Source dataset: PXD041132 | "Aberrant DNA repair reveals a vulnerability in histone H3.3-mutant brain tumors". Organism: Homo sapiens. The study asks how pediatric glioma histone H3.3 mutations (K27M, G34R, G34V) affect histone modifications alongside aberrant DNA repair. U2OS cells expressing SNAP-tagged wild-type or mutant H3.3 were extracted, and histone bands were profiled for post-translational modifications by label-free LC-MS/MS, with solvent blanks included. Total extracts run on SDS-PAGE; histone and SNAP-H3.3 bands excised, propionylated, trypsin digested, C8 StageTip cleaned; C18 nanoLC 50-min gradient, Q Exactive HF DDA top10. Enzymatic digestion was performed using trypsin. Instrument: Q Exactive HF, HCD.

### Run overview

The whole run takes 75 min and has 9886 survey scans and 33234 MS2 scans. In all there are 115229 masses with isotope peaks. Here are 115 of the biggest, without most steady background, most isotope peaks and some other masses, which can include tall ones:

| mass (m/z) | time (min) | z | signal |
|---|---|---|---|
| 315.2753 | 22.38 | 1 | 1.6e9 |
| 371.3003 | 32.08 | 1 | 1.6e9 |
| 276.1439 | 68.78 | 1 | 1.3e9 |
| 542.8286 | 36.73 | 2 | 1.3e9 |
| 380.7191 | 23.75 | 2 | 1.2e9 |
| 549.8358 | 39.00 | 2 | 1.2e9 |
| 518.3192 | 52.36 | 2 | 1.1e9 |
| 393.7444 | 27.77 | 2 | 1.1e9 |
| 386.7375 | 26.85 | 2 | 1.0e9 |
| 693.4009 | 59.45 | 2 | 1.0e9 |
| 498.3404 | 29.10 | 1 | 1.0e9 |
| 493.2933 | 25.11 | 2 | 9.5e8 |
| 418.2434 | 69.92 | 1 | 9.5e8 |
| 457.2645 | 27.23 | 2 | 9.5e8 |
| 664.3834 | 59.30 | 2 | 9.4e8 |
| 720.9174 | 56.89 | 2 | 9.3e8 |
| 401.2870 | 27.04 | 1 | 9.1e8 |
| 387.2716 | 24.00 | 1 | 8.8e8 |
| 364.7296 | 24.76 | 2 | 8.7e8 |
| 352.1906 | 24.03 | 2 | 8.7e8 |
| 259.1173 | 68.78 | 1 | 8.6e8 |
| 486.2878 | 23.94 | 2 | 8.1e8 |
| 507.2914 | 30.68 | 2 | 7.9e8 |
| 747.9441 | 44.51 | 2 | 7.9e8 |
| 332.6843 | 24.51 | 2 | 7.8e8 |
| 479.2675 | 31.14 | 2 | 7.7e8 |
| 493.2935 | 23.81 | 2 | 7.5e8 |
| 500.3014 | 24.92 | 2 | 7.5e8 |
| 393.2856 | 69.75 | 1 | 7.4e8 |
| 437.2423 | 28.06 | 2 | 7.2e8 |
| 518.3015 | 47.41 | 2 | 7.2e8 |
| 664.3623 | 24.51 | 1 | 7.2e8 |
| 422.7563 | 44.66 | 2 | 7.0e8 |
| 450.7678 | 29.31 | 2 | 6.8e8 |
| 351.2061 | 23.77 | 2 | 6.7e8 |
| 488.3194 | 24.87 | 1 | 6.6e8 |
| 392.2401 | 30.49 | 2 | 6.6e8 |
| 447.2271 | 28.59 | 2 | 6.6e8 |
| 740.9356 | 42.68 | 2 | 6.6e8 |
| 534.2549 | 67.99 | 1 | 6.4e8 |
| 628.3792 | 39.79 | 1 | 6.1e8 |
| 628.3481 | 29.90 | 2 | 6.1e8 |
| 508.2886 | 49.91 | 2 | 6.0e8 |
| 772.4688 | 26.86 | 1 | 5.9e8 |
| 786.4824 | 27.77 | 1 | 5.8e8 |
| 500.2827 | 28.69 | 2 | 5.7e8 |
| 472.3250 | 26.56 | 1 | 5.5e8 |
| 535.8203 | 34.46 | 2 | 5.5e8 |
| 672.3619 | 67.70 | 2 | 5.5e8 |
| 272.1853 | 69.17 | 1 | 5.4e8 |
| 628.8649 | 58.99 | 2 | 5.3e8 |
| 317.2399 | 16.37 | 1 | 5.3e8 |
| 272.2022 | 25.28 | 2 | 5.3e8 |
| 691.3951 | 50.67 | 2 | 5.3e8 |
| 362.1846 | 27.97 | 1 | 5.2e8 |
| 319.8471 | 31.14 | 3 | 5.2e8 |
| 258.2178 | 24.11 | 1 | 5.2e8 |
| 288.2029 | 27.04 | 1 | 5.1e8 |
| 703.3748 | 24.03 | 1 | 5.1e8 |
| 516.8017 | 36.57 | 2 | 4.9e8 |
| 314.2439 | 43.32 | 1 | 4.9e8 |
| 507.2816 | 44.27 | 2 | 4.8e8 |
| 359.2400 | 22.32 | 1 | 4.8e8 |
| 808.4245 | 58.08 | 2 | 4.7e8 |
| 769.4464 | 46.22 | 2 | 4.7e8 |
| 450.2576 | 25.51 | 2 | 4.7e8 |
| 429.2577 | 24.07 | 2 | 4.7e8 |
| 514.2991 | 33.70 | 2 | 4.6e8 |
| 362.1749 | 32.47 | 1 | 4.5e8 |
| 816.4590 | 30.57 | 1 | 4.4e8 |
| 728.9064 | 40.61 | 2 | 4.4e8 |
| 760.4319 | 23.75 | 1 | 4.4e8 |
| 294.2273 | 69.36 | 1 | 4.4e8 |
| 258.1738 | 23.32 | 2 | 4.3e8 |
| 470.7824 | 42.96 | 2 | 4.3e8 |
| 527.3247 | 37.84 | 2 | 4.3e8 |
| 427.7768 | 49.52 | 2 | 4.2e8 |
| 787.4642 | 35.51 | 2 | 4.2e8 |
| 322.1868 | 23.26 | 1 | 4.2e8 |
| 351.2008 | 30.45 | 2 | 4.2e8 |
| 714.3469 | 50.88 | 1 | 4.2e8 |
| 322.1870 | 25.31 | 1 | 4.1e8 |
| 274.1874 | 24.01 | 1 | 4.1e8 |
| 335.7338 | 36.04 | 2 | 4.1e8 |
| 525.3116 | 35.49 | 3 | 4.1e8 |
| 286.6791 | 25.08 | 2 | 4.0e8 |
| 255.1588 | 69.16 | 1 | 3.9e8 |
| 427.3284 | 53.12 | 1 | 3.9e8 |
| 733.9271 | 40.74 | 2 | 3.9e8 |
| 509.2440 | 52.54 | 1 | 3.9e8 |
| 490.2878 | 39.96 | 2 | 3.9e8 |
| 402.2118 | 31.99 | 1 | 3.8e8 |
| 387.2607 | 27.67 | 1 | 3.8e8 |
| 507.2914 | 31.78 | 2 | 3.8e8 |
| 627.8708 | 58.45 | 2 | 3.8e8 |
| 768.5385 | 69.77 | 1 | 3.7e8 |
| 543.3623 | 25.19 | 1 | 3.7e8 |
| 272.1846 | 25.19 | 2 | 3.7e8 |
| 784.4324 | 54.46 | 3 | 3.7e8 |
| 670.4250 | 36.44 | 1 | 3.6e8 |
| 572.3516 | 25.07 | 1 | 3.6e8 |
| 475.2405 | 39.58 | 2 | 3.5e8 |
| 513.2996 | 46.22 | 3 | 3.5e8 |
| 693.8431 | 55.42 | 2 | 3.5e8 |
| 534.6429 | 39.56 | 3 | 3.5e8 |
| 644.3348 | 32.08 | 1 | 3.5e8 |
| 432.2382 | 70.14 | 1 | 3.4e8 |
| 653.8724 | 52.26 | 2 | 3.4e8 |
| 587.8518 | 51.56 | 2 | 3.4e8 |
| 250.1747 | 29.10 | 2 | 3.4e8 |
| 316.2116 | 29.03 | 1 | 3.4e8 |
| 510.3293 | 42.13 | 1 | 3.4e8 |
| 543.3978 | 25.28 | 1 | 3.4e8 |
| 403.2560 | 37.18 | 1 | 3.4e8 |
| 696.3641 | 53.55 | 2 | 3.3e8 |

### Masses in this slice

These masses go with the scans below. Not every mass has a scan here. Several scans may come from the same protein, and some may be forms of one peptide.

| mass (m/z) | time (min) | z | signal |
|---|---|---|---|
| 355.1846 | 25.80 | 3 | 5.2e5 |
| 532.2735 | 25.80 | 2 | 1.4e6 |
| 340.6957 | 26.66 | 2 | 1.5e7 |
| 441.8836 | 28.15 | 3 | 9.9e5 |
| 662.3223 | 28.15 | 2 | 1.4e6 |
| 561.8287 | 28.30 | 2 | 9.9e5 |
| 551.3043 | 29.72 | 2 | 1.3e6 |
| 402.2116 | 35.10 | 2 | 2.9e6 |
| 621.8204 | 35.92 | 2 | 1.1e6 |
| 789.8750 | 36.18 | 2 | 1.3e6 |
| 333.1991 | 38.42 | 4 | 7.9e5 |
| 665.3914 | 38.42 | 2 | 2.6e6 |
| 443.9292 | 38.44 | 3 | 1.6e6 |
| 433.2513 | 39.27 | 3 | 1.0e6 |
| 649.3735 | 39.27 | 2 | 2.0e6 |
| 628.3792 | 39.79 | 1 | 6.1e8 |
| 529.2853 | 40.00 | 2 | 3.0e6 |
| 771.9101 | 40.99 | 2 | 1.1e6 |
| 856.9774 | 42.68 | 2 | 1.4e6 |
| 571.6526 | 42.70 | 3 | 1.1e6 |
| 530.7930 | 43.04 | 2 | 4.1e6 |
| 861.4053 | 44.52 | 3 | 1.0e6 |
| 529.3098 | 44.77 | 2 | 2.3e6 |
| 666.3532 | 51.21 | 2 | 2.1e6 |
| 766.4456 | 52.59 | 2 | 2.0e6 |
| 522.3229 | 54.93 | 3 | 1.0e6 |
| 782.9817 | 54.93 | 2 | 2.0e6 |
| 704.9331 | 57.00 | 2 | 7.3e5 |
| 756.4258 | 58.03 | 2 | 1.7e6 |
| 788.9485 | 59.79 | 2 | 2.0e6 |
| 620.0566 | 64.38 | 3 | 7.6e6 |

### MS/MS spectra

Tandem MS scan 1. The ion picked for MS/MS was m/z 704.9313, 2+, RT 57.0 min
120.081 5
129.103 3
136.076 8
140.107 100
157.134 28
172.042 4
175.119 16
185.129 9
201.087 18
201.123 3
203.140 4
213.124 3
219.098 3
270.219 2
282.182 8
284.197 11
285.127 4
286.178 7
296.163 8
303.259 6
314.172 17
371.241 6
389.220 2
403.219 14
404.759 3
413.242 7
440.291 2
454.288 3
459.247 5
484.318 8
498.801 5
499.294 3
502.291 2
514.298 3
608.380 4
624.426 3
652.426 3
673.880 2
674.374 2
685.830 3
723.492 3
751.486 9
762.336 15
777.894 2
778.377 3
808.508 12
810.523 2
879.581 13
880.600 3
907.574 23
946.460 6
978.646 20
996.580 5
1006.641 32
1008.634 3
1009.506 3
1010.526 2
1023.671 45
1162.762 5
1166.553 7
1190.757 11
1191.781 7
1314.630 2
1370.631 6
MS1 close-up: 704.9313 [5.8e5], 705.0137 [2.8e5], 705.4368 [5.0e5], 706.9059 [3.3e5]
Marked peaks: 201.09 is y2-18; 219.10 is y2; 282.18 is int(PAL); 284.20 is int(ALV); 371.24 is b3; 403.22 is y3; 404.76 is b8^2; 413.24 is int(VK[+56.0262]E); 440.29 is int(GVVK[+56.0262]); 454.29 is b9^2; 502.29 is y4; 652.43 is b6; 723.49 is a7; 751.49 is b7; 808.51 is b8; 879.58 is a9; 907.57 is b9; 978.65 is a10; 1006.64 is b10; 1162.76 is a11; 1190.76 is b11
Suggested sequence: TLRPALVGVVK[+56.0262]EA
Chance of being right: 0.90
Could also be: none in contention
Protein: GrpE protein homolog 1, mitochondrial (GRPEL1, Q9HAV7)

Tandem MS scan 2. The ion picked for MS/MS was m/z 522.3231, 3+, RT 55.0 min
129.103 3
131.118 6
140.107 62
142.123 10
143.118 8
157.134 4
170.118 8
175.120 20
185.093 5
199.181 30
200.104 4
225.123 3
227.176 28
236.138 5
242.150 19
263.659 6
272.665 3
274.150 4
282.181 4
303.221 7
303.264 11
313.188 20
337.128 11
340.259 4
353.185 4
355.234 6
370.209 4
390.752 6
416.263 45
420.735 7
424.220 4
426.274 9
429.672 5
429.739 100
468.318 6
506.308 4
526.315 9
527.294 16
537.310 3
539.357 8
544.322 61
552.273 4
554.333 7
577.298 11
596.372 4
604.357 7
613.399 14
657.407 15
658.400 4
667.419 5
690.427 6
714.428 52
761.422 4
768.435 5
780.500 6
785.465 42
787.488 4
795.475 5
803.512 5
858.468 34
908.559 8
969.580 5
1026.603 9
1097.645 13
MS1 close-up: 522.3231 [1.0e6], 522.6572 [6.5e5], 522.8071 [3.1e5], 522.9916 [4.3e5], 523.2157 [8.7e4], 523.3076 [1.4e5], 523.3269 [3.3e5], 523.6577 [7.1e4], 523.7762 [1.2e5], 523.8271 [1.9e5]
Marked peaks: 175.12 is y1; 199.18 is a2; 200.10 is int(QA); 227.18 is b2; 242.15 is int(LQ); 272.67 is y4^2; 313.19 is int(LQA); 340.26 is b3; 355.23 is int(LLQ); 370.21 is int(QGK[+56.0262]); 390.75 is b7^2; 416.26 is y3; 426.27 is b8^2; 468.32 is b4; 526.32 is y4-18; 527.29 is y4-17; 539.36 is b5; 544.32 is y4; 596.37 is b6; 657.41 is y5; 714.43 is y6; 768.44 is y7-17; 780.50 is b7; 785.47 is y7; 908.56 is b9; 969.58 is y8; 1026.60 is y9; 1097.65 is y10
Suggested sequence: LLLQAGK[+56.0262]AGLQGK[+56.0262]R
Chance of being right: 0.90
Could also be: none in contention
Protein: rRNA methyltransferase 1, mitochondrial (MRM1, Q6IN84)

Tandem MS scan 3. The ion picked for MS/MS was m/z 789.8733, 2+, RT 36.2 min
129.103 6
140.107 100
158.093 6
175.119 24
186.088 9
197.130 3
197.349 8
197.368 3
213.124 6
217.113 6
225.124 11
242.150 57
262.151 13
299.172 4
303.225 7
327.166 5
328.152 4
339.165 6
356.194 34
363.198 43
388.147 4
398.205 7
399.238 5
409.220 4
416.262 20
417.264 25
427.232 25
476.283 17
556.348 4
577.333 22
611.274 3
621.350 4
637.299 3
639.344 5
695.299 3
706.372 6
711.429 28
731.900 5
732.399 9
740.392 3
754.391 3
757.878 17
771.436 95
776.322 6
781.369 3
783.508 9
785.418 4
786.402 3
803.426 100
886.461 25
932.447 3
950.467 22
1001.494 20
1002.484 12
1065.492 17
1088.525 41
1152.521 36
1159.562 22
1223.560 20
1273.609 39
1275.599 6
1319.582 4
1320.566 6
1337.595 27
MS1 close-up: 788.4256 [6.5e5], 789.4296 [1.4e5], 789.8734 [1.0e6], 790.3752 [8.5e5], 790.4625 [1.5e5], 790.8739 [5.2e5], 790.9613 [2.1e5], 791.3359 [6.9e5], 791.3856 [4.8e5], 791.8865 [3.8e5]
Marked peaks: 158.09 is y1-17; 175.12 is y1; 186.09 is int(NA); 225.12 is b2-17; 242.15 is b2; 262.15 is y2; 299.17 is int(K[+56.0262]N); 328.15 is int(PET); 339.17 is b3-17; 356.19 is b3; 363.20 is y3; 388.15 is int(NASD); 399.24 is a4; 409.22 is b4-18; 427.23 is b4; 476.28 is y4; 577.33 is y5; 611.27 is b6-18; 706.37 is y6; 757.88 is parent-64^2; 776.32 is b7; 781.37 is parent-17^2; 785.42 is y7-18; 786.40 is y7-17; 803.43 is y7; 886.46 is y8-64; 932.45 is y8-18; 950.47 is y8; 1001.49 is y9-64; 1065.49 is y9; 1088.53 is y10-64; 1152.52 is y10; 1159.56 is y11-64; 1223.56 is y11; 1273.61 is y12-64; 1319.58 is y12-18; 1320.57 is y12-17; 1337.60 is y12
Suggested sequence: GK[+56.0262]NASDM[+15.9949]PETITSR
Chance of being right: 0.90
Could also be: none in contention
Protein: Signal peptide peptidase (HM13, Q8TCT9)

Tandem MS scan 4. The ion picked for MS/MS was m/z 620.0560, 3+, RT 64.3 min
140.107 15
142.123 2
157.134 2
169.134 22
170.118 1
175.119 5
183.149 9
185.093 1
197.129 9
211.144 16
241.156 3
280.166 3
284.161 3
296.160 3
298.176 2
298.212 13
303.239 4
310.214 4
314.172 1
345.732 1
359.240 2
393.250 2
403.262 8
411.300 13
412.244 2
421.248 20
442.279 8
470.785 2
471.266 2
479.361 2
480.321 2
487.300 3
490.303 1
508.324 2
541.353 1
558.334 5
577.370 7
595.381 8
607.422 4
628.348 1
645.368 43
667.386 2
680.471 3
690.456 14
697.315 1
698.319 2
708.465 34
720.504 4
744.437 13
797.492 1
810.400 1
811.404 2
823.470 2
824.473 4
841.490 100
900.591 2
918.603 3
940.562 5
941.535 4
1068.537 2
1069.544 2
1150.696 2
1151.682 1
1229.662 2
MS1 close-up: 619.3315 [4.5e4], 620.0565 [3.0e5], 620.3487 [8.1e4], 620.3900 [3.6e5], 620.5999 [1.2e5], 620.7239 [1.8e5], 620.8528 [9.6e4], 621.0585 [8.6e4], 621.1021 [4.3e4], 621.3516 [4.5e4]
Marked peaks: 169.13 is int(VP-28); 175.12 is y1; 183.15 is int(LP-28); 185.09 is int(PS); 197.13 is int(VP); 211.14 is int(LP); 280.17 is int(LPS-18); 284.16 is int(PVS); 298.18 is int(LPS); 298.21 is b2; 310.21 is int(PLV); 345.73 is b6-18^2; 359.24 is y2; 403.26 is b7^2; 411.30 is b3; 412.24 is y7-18^2; 421.25 is y7^2; 470.79 is y8^2; 487.30 is y3; 558.33 is y4; 577.37 is b5-18; 595.38 is b5; 628.35 is y5-17; 645.37 is y5; 680.47 is a6; 690.46 is b6-18; 708.47 is b6; 744.44 is y6; 841.49 is y7; 900.59 is b8-18; 918.60 is b8; 940.56 is y8; 1150.70 is y10
Suggested sequence: LK[+56.0262]LPSIPLVPVSAQK[+56.0262]R
Chance of being right: 0.85
Could also be: none of these (0.15)
Protein: Mitochondrial import receptor subunit TOM34 (TOMM34, Q15785)

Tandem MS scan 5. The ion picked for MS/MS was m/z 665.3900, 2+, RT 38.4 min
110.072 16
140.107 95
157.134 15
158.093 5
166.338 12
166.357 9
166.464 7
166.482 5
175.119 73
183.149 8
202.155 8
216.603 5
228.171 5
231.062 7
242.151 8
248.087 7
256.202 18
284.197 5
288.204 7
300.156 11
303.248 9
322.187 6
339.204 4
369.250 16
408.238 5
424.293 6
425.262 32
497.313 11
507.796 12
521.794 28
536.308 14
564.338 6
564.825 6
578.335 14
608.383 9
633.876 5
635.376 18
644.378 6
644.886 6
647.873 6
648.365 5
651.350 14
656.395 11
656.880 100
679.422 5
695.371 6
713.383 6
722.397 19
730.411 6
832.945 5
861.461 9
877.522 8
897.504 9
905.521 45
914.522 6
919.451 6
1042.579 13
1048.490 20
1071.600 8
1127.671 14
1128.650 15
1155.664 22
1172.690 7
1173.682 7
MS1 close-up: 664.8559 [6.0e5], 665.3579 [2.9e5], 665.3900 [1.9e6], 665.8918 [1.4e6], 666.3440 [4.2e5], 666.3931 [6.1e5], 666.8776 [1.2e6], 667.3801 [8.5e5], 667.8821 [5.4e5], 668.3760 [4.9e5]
Marked peaks: 110.07 is imm H; 157.13 is a1; 158.09 is y1-17; 175.12 is y1; 242.15 is b2; 288.20 is y2; 339.20 is b3; 408.24 is y3-17; 425.26 is y3; 521.79 is b9^2; 536.31 is y9-17^2; 578.34 is b10^2; 608.38 is b5; 656.88 is parent-17^2; 679.42 is b6; 722.40 is y6; 861.46 is y7-17; 877.52 is a8; 905.52 is b8; 1042.58 is b9; 1071.60 is y9-17; 1127.67 is a10; 1155.66 is b10
Suggested sequence: K[+56.0262]GPIRAPEHLR
Chance of being right: 0.85
Could also be: none of these (0.15)
Protein: E3 ubiquitin-protein ligase RNF113A (RNF113A, O15541)

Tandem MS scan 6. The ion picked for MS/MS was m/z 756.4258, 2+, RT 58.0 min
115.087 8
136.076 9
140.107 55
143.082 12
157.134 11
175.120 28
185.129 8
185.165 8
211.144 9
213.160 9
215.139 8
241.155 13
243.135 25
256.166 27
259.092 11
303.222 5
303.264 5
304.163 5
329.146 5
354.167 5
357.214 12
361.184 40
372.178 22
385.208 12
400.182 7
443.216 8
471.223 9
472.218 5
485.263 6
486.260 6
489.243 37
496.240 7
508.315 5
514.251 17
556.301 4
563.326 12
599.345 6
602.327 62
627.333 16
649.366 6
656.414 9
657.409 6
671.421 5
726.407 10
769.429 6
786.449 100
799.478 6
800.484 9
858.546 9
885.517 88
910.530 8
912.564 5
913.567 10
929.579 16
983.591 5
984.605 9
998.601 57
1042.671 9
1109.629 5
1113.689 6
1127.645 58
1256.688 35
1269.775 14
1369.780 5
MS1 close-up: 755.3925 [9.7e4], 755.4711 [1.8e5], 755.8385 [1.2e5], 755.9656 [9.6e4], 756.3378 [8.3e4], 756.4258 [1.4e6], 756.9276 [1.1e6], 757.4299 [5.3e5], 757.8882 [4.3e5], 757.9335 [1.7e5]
Marked peaks: 115.09 is a2; 143.08 is b2; 157.13 is int(AL-28); 175.12 is y1; 185.13 is int(AL); 185.17 is int(LV-28); 213.16 is int(LV); 215.14 is int(LE-28); 243.14 is int(LE); 256.17 is b3; 259.09 is int(EE); 304.16 is y2; 354.17 is int(LEE-18); 357.21 is a4; 361.18 is y3; 372.18 is int(LEE); 385.21 is b4; 443.22 is int(ALEE); 472.22 is y4-17; 485.26 is int(LEEL); 486.26 is a5; 489.24 is y4; 496.24 is b5-18; 514.25 is b5; 599.35 is a6; 602.33 is y5; 627.33 is b6; 726.41 is b7; 769.43 is y6-17; 786.45 is y6; 885.52 is y7; 910.53 is b8; 998.60 is y8; 1109.63 is y9-18; 1127.65 is y9; 1256.69 is y10; 1369.78 is y11
Suggested sequence: AALEELVK[+56.0262]LQGER
Chance of being right: 0.90
Could also be: none in contention
Protein: Histidine--tRNA ligase, cytoplasmic (HARS1, P12081)

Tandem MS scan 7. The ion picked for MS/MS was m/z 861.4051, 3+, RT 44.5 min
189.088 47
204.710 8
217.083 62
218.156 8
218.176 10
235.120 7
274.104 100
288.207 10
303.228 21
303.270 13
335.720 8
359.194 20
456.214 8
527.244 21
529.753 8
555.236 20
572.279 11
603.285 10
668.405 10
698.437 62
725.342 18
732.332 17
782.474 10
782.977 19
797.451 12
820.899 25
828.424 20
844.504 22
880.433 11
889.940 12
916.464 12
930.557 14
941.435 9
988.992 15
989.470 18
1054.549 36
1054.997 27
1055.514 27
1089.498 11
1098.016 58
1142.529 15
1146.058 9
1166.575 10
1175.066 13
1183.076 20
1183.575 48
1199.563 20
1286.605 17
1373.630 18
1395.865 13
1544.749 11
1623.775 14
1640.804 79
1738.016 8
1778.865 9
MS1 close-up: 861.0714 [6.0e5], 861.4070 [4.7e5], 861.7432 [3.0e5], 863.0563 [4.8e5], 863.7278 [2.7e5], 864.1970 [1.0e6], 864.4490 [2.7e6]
Marked peaks: 189.09 is a2; 217.08 is b2; 235.12 is int(HP); 274.10 is b3; 456.21 is b5-18; 603.29 is y5; 732.33 is y6; 820.90 is y15^2; 880.43 is y16-18^2; 916.46 is y7; 988.99 is y18^2; 1089.50 is y20-17^2; 1098.02 is y20^2; 1142.53 is y9; 1146.06 is y21-17^2; 1183.08 is y22^2; 1183.58 is y22^2 13C; 1199.56 is y10; 1286.61 is y11; 1373.63 is y12; 1623.78 is y15-17; 1640.80 is y15
Suggested sequence: SEGLSMAQHPGLSSGPEK[+56.0262]ERQNEG as its M+1 isotope
Chance of being right: 0.90
Could also be: none in contention
Protein: rRNA methyltransferase 1, mitochondrial (MRM1, Q6IN84)

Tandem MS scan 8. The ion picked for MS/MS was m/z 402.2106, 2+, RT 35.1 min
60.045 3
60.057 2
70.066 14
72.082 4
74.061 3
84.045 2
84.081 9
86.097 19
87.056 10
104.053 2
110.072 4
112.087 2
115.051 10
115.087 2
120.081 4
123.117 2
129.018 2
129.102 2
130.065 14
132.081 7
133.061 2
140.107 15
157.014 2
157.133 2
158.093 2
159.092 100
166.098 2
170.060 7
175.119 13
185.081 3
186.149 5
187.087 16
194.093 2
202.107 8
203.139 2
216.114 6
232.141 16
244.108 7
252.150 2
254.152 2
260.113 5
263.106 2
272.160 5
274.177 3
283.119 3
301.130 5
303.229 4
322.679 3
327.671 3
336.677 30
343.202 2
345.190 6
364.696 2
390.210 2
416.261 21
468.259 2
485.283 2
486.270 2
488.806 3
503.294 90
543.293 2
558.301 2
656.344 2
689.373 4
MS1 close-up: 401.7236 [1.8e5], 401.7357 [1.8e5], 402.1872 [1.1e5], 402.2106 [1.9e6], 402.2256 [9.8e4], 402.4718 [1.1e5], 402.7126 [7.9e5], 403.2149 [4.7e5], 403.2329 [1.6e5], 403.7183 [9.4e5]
Marked peaks: 60.05 is imm S; 87.06 is a2; 112.09 is imm R-17; 115.05 is b2; 158.09 is y1-17; 159.09 is imm W; 175.12 is y1; 216.11 is int(GW-28); 232.14 is y2; 244.11 is int(GW); 252.15 is y4^2; 254.15 is int(SK[+56.0262]-18); 272.16 is int(SK[+56.0262]); 283.12 is b3-18; 301.13 is b3; 336.68 is y5-17^2; 345.19 is y5^2; 364.70 is y6-18^2; 416.26 is y3; 485.28 is y4-18; 486.27 is y4-17; 503.29 is y4; 689.37 is y5
Suggested sequence: GGWSK[+56.0262]GR
Chance of being right: 0.90
Could also be: none in contention
Protein: High mobility group protein 20A (HMG20A, Q9NP66)

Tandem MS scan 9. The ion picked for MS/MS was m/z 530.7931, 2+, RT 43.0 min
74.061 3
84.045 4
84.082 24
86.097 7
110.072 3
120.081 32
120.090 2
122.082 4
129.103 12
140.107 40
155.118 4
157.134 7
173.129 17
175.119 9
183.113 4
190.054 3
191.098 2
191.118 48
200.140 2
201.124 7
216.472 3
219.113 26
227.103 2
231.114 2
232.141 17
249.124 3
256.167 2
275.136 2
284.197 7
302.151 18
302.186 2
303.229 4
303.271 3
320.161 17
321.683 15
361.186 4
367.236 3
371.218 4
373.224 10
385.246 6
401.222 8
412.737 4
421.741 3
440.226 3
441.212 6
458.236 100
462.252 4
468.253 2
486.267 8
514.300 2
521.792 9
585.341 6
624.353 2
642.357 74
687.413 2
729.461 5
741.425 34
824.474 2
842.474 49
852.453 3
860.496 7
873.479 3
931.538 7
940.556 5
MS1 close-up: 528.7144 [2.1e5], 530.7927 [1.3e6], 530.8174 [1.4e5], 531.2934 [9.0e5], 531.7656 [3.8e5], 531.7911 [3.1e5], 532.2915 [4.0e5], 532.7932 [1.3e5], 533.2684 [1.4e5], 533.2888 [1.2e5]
Marked peaks: 74.06 is imm T; 84.05 is imm E-18; 120.08 is imm F; 173.13 is int(TV-28); 175.12 is y1; 183.11 is int(TV-18); 191.12 is a2; 201.12 is int(TV); 219.11 is b2; 227.10 is int(PE); 231.11 is int(FT-18); 232.14 is y2; 249.12 is int(FT); 284.20 is int(VK[+56.0262]); 302.15 is b3-18; 320.16 is b3; 321.68 is y5^2; 361.19 is y3; 367.24 is int(TVK[+56.0262]-18); 371.22 is y6^2; 385.25 is int(TVK[+56.0262]); 401.22 is b4-18; 412.74 is y7-18^2; 421.74 is y7^2; 440.23 is y4-18; 441.21 is y4-17; 458.24 is y4; 486.27 is y8-18^2; 521.79 is parent-18^2; 585.34 is b5-18; 624.35 is y5-18; 642.36 is y5; 741.43 is y6; 842.47 is y7
Suggested sequence: AFTVK[+56.0262]PEGR
Chance of being right: 0.90
Could also be: none in contention
Protein: RUS family member 1 (RUSF1, Q96GQ5)

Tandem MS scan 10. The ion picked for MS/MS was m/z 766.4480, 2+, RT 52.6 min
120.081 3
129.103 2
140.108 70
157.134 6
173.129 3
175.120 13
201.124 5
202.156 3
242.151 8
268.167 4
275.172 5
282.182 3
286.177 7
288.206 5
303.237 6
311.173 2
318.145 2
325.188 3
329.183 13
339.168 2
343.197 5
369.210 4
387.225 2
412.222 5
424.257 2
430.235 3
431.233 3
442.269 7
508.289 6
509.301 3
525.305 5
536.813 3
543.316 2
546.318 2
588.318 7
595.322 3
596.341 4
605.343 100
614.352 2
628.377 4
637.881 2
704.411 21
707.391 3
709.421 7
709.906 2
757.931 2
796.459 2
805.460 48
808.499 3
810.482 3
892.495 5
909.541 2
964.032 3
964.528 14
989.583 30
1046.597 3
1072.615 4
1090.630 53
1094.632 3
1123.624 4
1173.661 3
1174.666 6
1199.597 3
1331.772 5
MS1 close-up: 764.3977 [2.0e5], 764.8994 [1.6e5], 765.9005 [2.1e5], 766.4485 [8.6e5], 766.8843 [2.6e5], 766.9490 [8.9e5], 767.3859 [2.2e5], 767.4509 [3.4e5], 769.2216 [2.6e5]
Marked peaks: 173.13 is a2; 175.12 is y1; 201.12 is b2; 242.15 is int(GK[+56.0262]); 268.17 is int(K[+56.0262]T-18); 286.18 is int(K[+56.0262]T); 288.21 is y2; 311.17 is int(SGK[+56.0262]-18); 318.15 is int(PGY); 325.19 is int(GK[+56.0262]T-18); 329.18 is int(SGK[+56.0262]); 343.20 is int(GK[+56.0262]T); 387.23 is int(TK[+56.0262]T); 424.26 is b4-18; 430.24 is int(SGK[+56.0262]T); 431.23 is int(PGYL); 442.27 is b4; 508.29 is y4; 525.31 is b5-18; 536.81 is y9-18^2; 543.32 is b5; 588.32 is y5-17; 605.34 is y5; 637.88 is y10^2; 704.41 is y6; 709.42 is b6-18; 709.91 is y12^2; 757.93 is parent-17^2; 805.46 is y7; 810.48 is b7-18; 909.54 is b8-18; 989.58 is y8; 1072.62 is y9-18; 1090.63 is y9; 1331.77 is y11
Suggested sequence: LSGK[+56.0262]TK[+56.0262]TVPGYLR
Chance of being right: 0.90
Could also be: none in contention
Protein: Multivesicular body subunit 12A (MVB12A, Q96EY5)

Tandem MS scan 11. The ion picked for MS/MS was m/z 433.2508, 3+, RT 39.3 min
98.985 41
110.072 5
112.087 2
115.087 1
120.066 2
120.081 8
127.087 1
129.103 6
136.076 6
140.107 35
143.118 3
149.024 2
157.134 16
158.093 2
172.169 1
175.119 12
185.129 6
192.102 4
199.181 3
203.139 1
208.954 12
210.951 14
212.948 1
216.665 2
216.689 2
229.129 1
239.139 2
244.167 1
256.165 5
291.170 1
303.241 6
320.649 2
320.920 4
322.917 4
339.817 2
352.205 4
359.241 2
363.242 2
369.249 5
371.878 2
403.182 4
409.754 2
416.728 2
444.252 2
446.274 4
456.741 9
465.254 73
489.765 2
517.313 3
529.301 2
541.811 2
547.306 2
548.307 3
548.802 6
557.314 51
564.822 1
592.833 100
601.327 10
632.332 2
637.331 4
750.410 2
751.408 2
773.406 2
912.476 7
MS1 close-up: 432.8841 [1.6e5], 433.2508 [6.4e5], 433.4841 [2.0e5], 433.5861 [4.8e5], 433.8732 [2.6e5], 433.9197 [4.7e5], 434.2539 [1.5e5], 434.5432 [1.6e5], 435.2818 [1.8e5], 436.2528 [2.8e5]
Marked peaks: 112.09 is imm R-17; 157.13 is a2; 158.09 is y1-17; 175.12 is y1; 185.13 is b2; 256.17 is int(AK[+56.0262]); 352.21 is y5^2; 369.25 is b3; 371.88 is y8^3; 416.73 is y6^2; 456.74 is y7-17^2; 465.25 is y7^2; 547.31 is y4; 548.31 is y8-18^2; 548.80 is y8-17^2; 557.31 is y8^2; 592.83 is y9^2; 912.48 is y7-17
Suggested sequence: LAK[+56.0262]PERGK[+56.0262]MR
Chance of being right: 0.90
Could also be: none in contention
Protein: Alpha-actinin-1 (ACTN1, P12814)

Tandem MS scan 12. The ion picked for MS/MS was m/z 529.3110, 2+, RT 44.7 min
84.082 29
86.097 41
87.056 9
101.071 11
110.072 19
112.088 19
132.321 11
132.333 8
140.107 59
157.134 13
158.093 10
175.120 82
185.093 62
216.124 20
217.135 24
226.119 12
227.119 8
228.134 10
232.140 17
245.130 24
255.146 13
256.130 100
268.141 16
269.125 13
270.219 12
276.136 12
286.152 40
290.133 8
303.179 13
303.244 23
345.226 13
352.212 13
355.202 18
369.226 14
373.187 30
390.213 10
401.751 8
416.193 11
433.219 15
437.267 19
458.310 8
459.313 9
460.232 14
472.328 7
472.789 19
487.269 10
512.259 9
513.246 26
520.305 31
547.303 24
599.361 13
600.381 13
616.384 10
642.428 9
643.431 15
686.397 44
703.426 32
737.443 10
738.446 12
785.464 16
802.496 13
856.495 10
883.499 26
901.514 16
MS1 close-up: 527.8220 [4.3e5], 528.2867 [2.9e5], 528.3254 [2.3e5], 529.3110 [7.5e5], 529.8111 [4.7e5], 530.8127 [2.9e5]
Marked peaks: 112.09 is imm R-17; 158.09 is y1-17; 175.12 is y1; 185.09 is b2; 228.13 is a3; 256.13 is b3; 352.21 is y6^2; 355.20 is b4; 401.75 is y7^2; 437.27 is y8^2; 472.79 is y9^2; 520.31 is parent-18^2; 599.36 is y5-17; 616.38 is y5; 686.40 is y6-17; 703.43 is y6; 785.46 is y7-17; 802.50 is y7; 856.50 is y8-17; 883.50 is b9
Suggested sequence: [+42.0106]-AAAVSSVVRR
Chance of being right: 0.99
Could also be: none in contention
Protein: RAB7A-interacting MON1-CCZ1 complex subunit 1 (RIMOC1, A6NDU8)

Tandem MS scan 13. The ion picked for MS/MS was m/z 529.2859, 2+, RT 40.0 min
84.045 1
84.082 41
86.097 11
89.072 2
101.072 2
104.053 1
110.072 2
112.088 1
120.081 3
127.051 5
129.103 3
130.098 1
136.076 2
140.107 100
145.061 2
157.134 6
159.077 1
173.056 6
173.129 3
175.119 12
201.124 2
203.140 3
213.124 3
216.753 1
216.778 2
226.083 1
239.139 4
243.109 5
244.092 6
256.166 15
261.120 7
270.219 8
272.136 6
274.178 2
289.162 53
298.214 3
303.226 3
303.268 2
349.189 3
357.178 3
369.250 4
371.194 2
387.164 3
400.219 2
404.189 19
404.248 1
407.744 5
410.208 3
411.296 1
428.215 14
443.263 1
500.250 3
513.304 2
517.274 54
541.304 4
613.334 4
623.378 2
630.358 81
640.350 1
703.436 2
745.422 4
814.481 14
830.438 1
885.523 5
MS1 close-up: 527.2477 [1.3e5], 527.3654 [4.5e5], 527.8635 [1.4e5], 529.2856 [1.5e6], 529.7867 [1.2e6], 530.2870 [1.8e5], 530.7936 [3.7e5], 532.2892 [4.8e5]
Marked peaks: 86.10 is imm L/I; 112.09 is imm R-17; 145.06 is a2; 173.06 is b2; 175.12 is y1; 226.08 is b3-18; 244.09 is b3; 256.17 is int(AK[+56.0262]); 270.22 is int(K[+56.0262]I-28); 272.14 is y2-17; 289.16 is y2; 298.21 is int(K[+56.0262]I); 369.25 is int(AK[+56.0262]I); 371.19 is int(DAK[+56.0262]); 387.16 is y3-17; 400.22 is a4; 404.19 is y3; 407.74 is y6^2; 410.21 is b4-18; 411.30 is int(K[+56.0262]IL); 428.22 is b4; 443.26 is y7^2; 500.25 is y4-17; 513.30 is a5; 517.27 is y4; 541.30 is b5; 613.33 is y5-17; 630.36 is y5; 814.48 is y6; 885.52 is y7
Suggested sequence: GDAK[+56.0262]ILDNR
Chance of being right: 0.90
Could also be: none in contention
Protein: Mannose-6-phosphate isomerase (MPI, P34949)

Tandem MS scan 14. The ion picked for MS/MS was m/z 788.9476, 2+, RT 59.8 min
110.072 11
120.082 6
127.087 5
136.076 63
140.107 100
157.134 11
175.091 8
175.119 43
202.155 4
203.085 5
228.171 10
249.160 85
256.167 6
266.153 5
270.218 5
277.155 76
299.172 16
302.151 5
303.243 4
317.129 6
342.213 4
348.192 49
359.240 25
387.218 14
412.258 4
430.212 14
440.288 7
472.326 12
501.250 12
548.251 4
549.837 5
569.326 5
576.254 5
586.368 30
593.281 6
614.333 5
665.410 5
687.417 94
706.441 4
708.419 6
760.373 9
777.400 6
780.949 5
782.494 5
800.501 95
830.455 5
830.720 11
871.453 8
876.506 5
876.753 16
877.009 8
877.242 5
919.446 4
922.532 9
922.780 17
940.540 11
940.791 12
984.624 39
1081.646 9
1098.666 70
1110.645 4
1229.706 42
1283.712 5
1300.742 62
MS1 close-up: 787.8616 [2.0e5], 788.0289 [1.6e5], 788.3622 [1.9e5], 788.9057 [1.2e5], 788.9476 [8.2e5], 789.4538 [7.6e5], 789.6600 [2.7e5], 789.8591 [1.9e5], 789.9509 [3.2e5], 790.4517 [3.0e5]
Marked peaks: 136.08 is imm Y; 175.09 is int(AM-28); 175.12 is y1; 203.09 is int(AM); 249.16 is a2; 277.16 is b2; 299.17 is int(NK[+56.0262]); 317.13 is int(AMN); 342.21 is y2-17; 348.19 is b3; 359.24 is y2; 412.26 is int(NK[+56.0262]L); 430.21 is int(MNK[+56.0262]); 472.33 is y3; 501.25 is int(AMNK[+56.0262]); 549.84 is y8^2; 576.25 is b5-17; 586.37 is y4; 593.28 is b5; 687.42 is y5; 760.37 is b6-17; 777.40 is b6; 782.49 is y6-18; 800.50 is y6; 984.62 is y7; 1081.65 is y8-17; 1098.67 is y8; 1229.71 is y9; 1283.71 is y10-17; 1300.74 is y10
Suggested sequence: YLAMNK[+56.0262]LTNIK[+56.0262]R
Chance of being right: 0.90
Could also be: none in contention
Protein: Histidine--tRNA ligase, cytoplasmic (HARS1, P12081)

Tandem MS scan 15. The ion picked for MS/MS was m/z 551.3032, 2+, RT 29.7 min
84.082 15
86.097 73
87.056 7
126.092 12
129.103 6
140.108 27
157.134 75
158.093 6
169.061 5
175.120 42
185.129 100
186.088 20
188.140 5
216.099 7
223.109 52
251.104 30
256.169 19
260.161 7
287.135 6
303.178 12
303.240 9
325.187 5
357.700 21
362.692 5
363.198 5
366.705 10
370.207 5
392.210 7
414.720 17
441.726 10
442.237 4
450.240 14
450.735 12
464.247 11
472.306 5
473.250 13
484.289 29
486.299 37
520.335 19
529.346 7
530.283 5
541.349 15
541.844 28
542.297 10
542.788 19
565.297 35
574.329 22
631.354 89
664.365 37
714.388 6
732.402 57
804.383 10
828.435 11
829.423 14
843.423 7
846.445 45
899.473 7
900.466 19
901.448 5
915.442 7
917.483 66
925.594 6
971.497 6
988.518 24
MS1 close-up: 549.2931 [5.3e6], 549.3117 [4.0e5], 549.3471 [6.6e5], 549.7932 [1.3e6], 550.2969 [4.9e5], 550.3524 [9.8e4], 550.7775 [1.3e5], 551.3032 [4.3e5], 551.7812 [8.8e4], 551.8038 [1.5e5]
Marked peaks: 86.10 is imm L/I; 87.06 is imm N; 157.13 is a2; 158.09 is y1-17; 175.12 is y1; 185.13 is b2; 186.09 is int(AN); 216.10 is int(NT); 256.17 is b3; 287.14 is int(ANT); 303.18 is y2; 357.70 is y6-18^2; 366.71 is y6^2; 370.21 is b4; 414.72 is y7-18^2; 450.24 is y8-18^2; 450.74 is y8-17^2; 464.25 is b9^2; 542.30 is parent-18^2; 542.79 is parent-17^2; 574.33 is y4; 631.35 is y5; 714.39 is y6-18; 732.40 is y6; 828.44 is y7-18; 829.42 is y7-17; 846.45 is y7; 899.47 is y8-18; 917.48 is y8; 971.50 is y9-17; 988.52 is y9
Suggested sequence: LAANTGSK[+56.0262]QR
Chance of being right: 0.85
Could also be: none of these (0.15)
Protein: Dimethyladenosine transferase 1, mitochondrial (TFB1M, Q8WVM0)

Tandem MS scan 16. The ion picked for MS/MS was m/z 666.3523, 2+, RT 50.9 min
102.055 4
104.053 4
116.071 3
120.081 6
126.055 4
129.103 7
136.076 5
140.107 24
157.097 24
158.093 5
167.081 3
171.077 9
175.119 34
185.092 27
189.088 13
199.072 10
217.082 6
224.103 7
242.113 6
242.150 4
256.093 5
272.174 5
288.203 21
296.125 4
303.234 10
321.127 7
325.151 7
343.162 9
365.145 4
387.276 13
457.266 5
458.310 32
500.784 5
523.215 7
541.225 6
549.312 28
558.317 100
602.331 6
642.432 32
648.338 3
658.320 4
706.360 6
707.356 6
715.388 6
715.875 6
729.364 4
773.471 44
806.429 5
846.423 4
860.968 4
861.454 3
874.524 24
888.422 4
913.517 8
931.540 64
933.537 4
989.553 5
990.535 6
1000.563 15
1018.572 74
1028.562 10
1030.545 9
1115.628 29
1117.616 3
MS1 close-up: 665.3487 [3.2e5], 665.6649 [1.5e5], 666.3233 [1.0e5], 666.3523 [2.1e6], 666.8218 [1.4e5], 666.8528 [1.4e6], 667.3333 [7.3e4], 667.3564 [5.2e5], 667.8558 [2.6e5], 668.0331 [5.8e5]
Marked peaks: 102.06 is a1; 104.05 is imm M; 157.10 is int(SP-28); 158.09 is y1-17; 167.08 is int(SP-18); 175.12 is y1; 185.09 is int(SP); 189.09 is a2; 199.07 is b2-18; 217.08 is b2; 224.10 is int(PSG-18); 242.11 is int(PSG); 288.20 is y2; 296.13 is b3-18; 343.16 is int(PSGT); 387.28 is y3; 457.27 is y8-18^2; 458.31 is y4; 500.78 is y9-18^2; 541.23 is b6-18; 549.31 is y10-18^2; 558.32 is y10^2; 642.43 is y5; 658.32 is int(PSGTMK[+56.0262]); 773.47 is y6; 874.52 is y7; 931.54 is y8; 1000.56 is y9-18; 1018.57 is y9; 1115.63 is y10
Suggested sequence: ESPSGTMK[+56.0262]AVLR
Chance of being right: 0.90
Could also be: none in contention
Protein: Acylamino-acid-releasing enzyme (APEH, P13798)

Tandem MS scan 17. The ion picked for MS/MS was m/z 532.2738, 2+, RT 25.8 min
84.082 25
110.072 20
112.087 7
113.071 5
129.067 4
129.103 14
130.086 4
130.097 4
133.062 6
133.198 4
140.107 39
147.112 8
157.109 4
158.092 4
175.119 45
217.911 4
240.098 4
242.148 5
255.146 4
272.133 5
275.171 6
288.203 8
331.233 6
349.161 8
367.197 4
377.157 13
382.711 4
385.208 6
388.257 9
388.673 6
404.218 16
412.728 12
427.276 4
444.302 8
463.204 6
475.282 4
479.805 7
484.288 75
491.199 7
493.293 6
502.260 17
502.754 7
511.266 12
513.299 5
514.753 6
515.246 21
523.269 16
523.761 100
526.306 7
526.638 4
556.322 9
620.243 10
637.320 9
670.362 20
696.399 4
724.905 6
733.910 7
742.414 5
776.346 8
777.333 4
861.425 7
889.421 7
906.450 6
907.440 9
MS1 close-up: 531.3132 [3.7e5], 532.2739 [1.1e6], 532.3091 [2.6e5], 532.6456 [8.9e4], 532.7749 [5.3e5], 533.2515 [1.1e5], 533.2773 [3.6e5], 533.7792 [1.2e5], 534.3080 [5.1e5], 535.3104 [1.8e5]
Marked peaks: 110.07 is imm H; 112.09 is imm R-17; 157.11 is y1-18; 158.09 is y1-17; 175.12 is y1; 240.10 is b2; 288.20 is y2; 349.16 is a3; 377.16 is b3; 388.67 is b6^2; 404.22 is y6-17^2; 412.73 is y6^2; 427.28 is y3-17; 444.30 is y3; 463.20 is a4; 491.20 is b4; 523.27 is parent-18^2; 523.76 is parent-17^2; 556.32 is y4-17; 620.24 is b5; 670.36 is y5-17; 776.35 is b6; 889.42 is b7
Suggested sequence: [-17.0265]-QQHNERLR
Chance of being right: 0.99
Could also be: none in contention
Protein: Alpha-actinin-1 (ACTN1, P12814)

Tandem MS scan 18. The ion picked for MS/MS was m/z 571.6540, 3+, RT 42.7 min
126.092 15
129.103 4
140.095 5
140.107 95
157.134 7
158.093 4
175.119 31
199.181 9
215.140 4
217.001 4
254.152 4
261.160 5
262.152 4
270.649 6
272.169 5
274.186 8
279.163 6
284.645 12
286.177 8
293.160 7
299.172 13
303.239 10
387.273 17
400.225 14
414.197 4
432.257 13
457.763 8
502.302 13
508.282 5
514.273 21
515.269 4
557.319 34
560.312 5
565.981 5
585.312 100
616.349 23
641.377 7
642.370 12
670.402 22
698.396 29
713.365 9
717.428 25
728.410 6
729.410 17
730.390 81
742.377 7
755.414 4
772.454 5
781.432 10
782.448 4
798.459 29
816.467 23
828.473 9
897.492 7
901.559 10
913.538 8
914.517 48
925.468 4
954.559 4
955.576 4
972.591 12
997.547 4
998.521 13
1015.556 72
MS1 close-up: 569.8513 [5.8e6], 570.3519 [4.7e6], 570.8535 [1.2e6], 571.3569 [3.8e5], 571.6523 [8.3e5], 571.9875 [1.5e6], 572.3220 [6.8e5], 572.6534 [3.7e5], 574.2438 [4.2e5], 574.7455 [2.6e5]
Marked peaks: 158.09 is y1-17; 175.12 is y1; 215.14 is int(IT); 274.19 is y2; 284.65 is b6-17^2; 286.18 is int(TK[+56.0262]); 293.16 is b6^2; 299.17 is int(K[+56.0262]N); 387.27 is y3; 400.23 is b4; 457.76 is y7^2; 502.30 is y4; 508.28 is y8^2; 514.27 is b5; 557.32 is a6; 565.98 is parent-17^3; 585.31 is b6; 616.35 is y5; 670.40 is a7; 698.40 is b7; 713.37 is y6-17; 728.41 is y13^2; 730.39 is y6; 781.43 is b8-18; 897.49 is y7-17; 914.52 is y7; 997.55 is y8-18; 998.52 is y8-17; 1015.56 is y8
Suggested sequence: TRAANAITK[+56.0262]NNDLVR
Chance of being right: 0.90
Could also be: none in contention
Protein: Tropomodulin-3 (TMOD3, Q9NYL9)

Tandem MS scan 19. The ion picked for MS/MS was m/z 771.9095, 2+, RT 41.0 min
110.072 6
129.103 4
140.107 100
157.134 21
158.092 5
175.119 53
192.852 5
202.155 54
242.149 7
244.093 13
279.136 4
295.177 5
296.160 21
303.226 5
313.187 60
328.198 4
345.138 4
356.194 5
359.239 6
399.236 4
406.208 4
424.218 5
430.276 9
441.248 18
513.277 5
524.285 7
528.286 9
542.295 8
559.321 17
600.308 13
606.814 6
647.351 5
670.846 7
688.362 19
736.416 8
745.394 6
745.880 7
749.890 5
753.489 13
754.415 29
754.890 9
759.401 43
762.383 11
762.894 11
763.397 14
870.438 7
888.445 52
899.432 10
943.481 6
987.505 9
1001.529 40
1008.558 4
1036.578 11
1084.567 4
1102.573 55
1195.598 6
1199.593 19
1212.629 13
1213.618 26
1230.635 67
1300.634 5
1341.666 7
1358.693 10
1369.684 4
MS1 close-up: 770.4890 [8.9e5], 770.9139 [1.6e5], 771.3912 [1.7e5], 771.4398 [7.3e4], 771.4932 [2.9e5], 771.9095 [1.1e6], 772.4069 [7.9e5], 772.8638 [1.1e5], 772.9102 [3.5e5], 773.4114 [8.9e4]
Marked peaks: 157.13 is a1; 158.09 is y1-17; 175.12 is y1; 295.18 is b2-18; 296.16 is b2-17; 313.19 is b2; 359.24 is y2; 424.22 is b3-17; 430.28 is y3; 441.25 is b3; 524.29 is b4-18; 542.30 is b4; 559.32 is y4; 606.81 is y10-18^2; 670.85 is y11-18^2; 688.36 is y5; 759.40 is y6; 763.40 is parent-17^2; 870.44 is y7-18; 888.45 is y7; 1001.53 is y8; 1084.57 is y9-18; 1102.57 is y9; 1212.63 is y10-18; 1213.62 is y10-17; 1230.64 is y10; 1341.67 is y11-17; 1358.69 is y11
Suggested sequence: K[+56.0262]QQTLEAEEAK[+56.0262]R
Chance of being right: 0.90
Could also be: none in contention
Protein: Drebrin (DBN1, Q16643)

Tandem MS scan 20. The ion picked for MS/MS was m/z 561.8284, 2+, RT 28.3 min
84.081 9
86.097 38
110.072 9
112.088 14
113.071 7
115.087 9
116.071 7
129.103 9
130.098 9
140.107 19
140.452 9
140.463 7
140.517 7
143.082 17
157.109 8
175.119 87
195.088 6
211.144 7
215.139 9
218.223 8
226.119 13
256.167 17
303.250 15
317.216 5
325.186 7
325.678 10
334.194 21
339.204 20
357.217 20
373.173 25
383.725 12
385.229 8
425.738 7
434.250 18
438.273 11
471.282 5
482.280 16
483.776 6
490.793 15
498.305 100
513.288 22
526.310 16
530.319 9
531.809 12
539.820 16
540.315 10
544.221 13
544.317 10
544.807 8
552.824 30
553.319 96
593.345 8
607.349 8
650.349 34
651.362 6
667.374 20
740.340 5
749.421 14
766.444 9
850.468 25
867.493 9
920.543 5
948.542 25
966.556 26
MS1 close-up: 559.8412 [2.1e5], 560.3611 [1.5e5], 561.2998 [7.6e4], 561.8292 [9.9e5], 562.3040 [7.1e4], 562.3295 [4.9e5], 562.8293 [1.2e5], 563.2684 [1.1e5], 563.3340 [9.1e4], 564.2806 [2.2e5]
Marked peaks: 86.10 is imm L/I; 110.07 is imm H; 112.09 is imm R-17; 115.09 is a2; 143.08 is b2; 157.11 is y1-18; 175.12 is y1; 215.14 is int(LT); 256.17 is b3; 325.68 is y5-17^2; 334.19 is y5^2; 339.20 is b4-18; 357.22 is b4; 383.73 is y6^2; 385.23 is y3-17; 425.74 is y7-17^2; 434.25 is y7^2; 438.27 is b5-18; 482.28 is y8-17^2; 490.79 is y8^2; 513.29 is y4-17; 526.31 is y9^2; 530.32 is y4; 552.82 is parent-18^2; 553.32 is parent-17^2; 593.35 is b6; 650.35 is y5-17; 667.37 is y5; 749.42 is y6-17; 766.44 is y6; 850.47 is y7-17; 867.49 is y7; 920.54 is a9; 948.54 is b9
Suggested sequence: AALTVHQARR
Chance of being right: 0.99
Could also be: none in contention
Protein: RUS family member 1 (RUSF1, Q96GQ5)

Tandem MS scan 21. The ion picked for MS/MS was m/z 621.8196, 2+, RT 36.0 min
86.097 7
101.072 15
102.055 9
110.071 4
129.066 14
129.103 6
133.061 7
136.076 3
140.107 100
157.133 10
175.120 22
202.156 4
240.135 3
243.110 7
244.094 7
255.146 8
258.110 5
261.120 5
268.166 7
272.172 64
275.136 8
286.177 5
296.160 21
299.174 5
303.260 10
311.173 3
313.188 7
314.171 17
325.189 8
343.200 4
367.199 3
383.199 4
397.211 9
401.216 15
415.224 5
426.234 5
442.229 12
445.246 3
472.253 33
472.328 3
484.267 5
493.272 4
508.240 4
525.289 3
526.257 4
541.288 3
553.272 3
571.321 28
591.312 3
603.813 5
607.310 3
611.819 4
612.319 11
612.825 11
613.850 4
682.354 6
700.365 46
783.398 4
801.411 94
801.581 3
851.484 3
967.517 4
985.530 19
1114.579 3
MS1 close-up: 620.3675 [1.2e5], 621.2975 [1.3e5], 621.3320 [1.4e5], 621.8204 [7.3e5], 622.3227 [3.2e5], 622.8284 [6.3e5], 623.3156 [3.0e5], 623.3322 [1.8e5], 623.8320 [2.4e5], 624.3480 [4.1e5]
Marked peaks: 101.07 is a2; 102.06 is imm E; 129.07 is b2; 175.12 is y1; 255.15 is y2-17; 258.11 is b3; 268.17 is int(K[+56.0262]T-18); 272.17 is y2; 286.18 is int(K[+56.0262]T); 296.16 is int(EK[+56.0262]-18); 314.17 is int(EK[+56.0262]); 397.21 is int(VAEP); 401.22 is y3; 442.23 is b4; 472.25 is y4; 484.27 is y8-18^2; 493.27 is y8^2; 526.26 is b5-17; 571.32 is y5; 682.35 is y6-18; 700.37 is y6; 783.40 is y7-18; 801.41 is y7; 967.52 is y8-18; 985.53 is y8; 1114.58 is y9
Suggested sequence: GAEK[+56.0262]TEVAEPR
Chance of being right: 0.90
Could also be: none in contention
Protein: Decapping and exoribonuclease protein (DXO, O77932)

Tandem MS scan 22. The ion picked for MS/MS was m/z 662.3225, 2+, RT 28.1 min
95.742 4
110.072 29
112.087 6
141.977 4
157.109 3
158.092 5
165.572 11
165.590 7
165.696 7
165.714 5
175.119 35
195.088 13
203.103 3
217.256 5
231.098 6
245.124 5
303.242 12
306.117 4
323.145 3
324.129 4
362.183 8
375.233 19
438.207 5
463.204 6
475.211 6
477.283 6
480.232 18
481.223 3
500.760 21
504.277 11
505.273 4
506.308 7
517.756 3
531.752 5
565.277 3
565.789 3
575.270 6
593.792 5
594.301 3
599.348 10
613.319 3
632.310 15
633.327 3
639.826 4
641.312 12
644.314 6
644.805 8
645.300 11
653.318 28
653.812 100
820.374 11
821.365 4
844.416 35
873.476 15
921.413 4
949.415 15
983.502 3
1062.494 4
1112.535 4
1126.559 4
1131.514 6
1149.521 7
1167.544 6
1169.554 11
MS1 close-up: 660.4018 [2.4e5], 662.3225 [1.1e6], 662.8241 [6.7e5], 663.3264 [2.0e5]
Marked peaks: 110.07 is imm H; 112.09 is imm R-17; 157.11 is y1-18; 158.09 is y1-17; 175.12 is y1; 195.09 is b2; 245.12 is y2-17; 306.12 is b3-18; 324.13 is b3; 375.23 is y3; 463.20 is b4-17; 475.21 is b9^2; 480.23 is b4; 500.76 is y9^2; 504.28 is y4; 531.75 is b10^2; 565.28 is y10^2; 575.27 is b11^2; 593.79 is y11^2; 633.33 is y5; 653.32 is parent-18^2; 653.81 is parent-17^2; 820.37 is b8; 844.42 is y8; 921.41 is a9; 949.42 is b9; 983.50 is y9-17; 1062.49 is b10; 1112.54 is y10-17; 1131.51 is b11-18; 1149.52 is b11; 1169.55 is y11-17
Suggested sequence: HGERPGGEELSR
Chance of being right: 0.99
Could also be: none in contention
Protein: rRNA methyltransferase 1, mitochondrial (MRM1, Q6IN84)

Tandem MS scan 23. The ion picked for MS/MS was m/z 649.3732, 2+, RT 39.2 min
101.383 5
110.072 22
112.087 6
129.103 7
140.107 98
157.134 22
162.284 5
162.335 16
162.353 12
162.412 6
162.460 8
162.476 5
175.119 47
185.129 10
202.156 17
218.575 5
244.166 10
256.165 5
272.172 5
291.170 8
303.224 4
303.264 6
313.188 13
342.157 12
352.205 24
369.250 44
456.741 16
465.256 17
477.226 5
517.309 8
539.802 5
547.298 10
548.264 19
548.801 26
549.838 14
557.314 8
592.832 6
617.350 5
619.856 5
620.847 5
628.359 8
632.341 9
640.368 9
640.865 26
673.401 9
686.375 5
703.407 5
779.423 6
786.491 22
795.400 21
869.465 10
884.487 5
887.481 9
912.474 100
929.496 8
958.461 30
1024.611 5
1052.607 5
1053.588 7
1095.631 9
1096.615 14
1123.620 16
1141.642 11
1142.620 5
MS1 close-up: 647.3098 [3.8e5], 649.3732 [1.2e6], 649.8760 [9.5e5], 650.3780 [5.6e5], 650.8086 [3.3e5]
Same neutral mass as scan 11, at another charge and at about the same time. The peaks in common include that scan's b2, b3, y1, y4, y5^2, y7^2, y8^2 and y9^2.
Marked peaks: 112.09 is imm R-17; 157.13 is a2; 175.12 is y1; 185.13 is b2; 256.17 is int(AK[+56.0262]); 352.21 is y5^2; 369.25 is b3; 456.74 is y7-17^2; 465.26 is y7^2; 547.30 is y4; 548.80 is y8-17^2; 557.31 is y8^2; 592.83 is y9^2; 640.37 is parent-18^2; 640.87 is parent-17^2; 686.38 is y5-17; 703.41 is y5; 912.47 is y7-17; 929.50 is y7; 1095.63 is a9; 1123.62 is b9
Suggested sequence: LAK[+56.0262]PERGK[+56.0262]MR
Chance of being right: 0.90
Could also be: none in contention
Protein: Alpha-actinin-1 (ACTN1, P12814)

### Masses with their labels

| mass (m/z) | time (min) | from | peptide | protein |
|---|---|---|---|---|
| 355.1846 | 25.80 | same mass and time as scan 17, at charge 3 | [-17.0265]-QQHNERLR | ACTN1 |
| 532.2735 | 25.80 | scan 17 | [-17.0265]-QQHNERLR | ACTN1 |
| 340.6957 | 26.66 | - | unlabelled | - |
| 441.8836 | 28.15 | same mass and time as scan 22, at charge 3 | HGERPGGEELSR | MRM1 |
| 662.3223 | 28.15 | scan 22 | HGERPGGEELSR | MRM1 |
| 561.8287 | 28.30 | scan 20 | AALTVHQARR | RUSF1 |
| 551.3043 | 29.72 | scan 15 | LAANTGSK[+56.0262]QR | TFB1M |
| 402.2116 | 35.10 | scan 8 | GGWSK[+56.0262]GR | HMG20A |
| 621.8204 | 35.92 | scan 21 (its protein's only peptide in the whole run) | GAEK[+56.0262]TEVAEPR | DXO (rests on one peptide) |
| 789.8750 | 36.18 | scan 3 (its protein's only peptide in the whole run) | GK[+56.0262]NASDM[+15.9949]PETITSR | HM13 (rests on one peptide) |
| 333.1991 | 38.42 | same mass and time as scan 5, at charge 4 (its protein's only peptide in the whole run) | K[+56.0262]GPIRAPEHLR | RNF113A (rests on one peptide) |
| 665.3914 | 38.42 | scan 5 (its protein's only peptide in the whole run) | K[+56.0262]GPIRAPEHLR | RNF113A (rests on one peptide) |
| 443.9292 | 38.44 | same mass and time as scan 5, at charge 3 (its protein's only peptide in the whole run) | K[+56.0262]GPIRAPEHLR | RNF113A (rests on one peptide) |
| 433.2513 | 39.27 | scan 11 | LAK[+56.0262]PERGK[+56.0262]MR | ACTN1 |
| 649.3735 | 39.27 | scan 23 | LAK[+56.0262]PERGK[+56.0262]MR | ACTN1 |
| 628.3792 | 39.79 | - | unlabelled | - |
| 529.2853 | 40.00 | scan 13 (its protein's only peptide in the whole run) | GDAK[+56.0262]ILDNR | MPI (rests on one peptide) |
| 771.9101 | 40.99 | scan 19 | K[+56.0262]QQTLEAEEAK[+56.0262]R | DBN1 |
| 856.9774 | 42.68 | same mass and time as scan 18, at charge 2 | TRAANAITK[+56.0262]NNDLVR | TMOD3 |
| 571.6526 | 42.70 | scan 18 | TRAANAITK[+56.0262]NNDLVR | TMOD3 |
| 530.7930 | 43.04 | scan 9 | AFTVK[+56.0262]PEGR | RUSF1 |
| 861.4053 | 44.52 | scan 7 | SEGLSMAQHPGLSSGPEK[+56.0262]ERQNEG as its M+1 isotope | MRM1 |
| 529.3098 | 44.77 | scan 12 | [+42.0106]-AAAVSSVVRR | RIMOC1 |
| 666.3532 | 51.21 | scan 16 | ESPSGTMK[+56.0262]AVLR | APEH |
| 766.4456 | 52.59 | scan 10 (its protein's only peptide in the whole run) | LSGK[+56.0262]TK[+56.0262]TVPGYLR | MVB12A (rests on one peptide) |
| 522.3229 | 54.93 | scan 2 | LLLQAGK[+56.0262]AGLQGK[+56.0262]R | MRM1 |
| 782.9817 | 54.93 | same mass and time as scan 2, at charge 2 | LLLQAGK[+56.0262]AGLQGK[+56.0262]R | MRM1 |
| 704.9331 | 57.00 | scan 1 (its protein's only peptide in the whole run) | TLRPALVGVVK[+56.0262]EA | GRPEL1 (rests on one peptide) |
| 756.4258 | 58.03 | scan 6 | AALEELVK[+56.0262]LQGER | HARS1 |
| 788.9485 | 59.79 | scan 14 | YLAMNK[+56.0262]LTNIK[+56.0262]R | HARS1 |
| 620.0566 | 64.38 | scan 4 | LK[+56.0262]LPSIPLVPVSAQK[+56.0262]R | TOMM34 |

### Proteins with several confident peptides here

- Scans 2, 7 and 22: 3 peptides of rRNA methyltransferase 1, mitochondrial (MRM1, Q6IN84). These scans cover residues 26-37, 72-85 and 330-353 of its 353 residues.
- Scans 6 and 14: 2 peptides of Histidine--tRNA ligase, cytoplasmic (HARS1, P12081). These scans cover residues 5-17 and 138-149 of its 509 residues.
- Scans 9 and 20: 2 peptides of RUS family member 1 (RUSF1, Q96GQ5). These scans cover residues 47-55 and 212-221 of its 468 residues.
- Scans 11, 17 and 23: 2 peptides of Alpha-actinin-1 (ACTN1, P12814). These scans cover residues 77-86 and 625-632 of its 892 residues.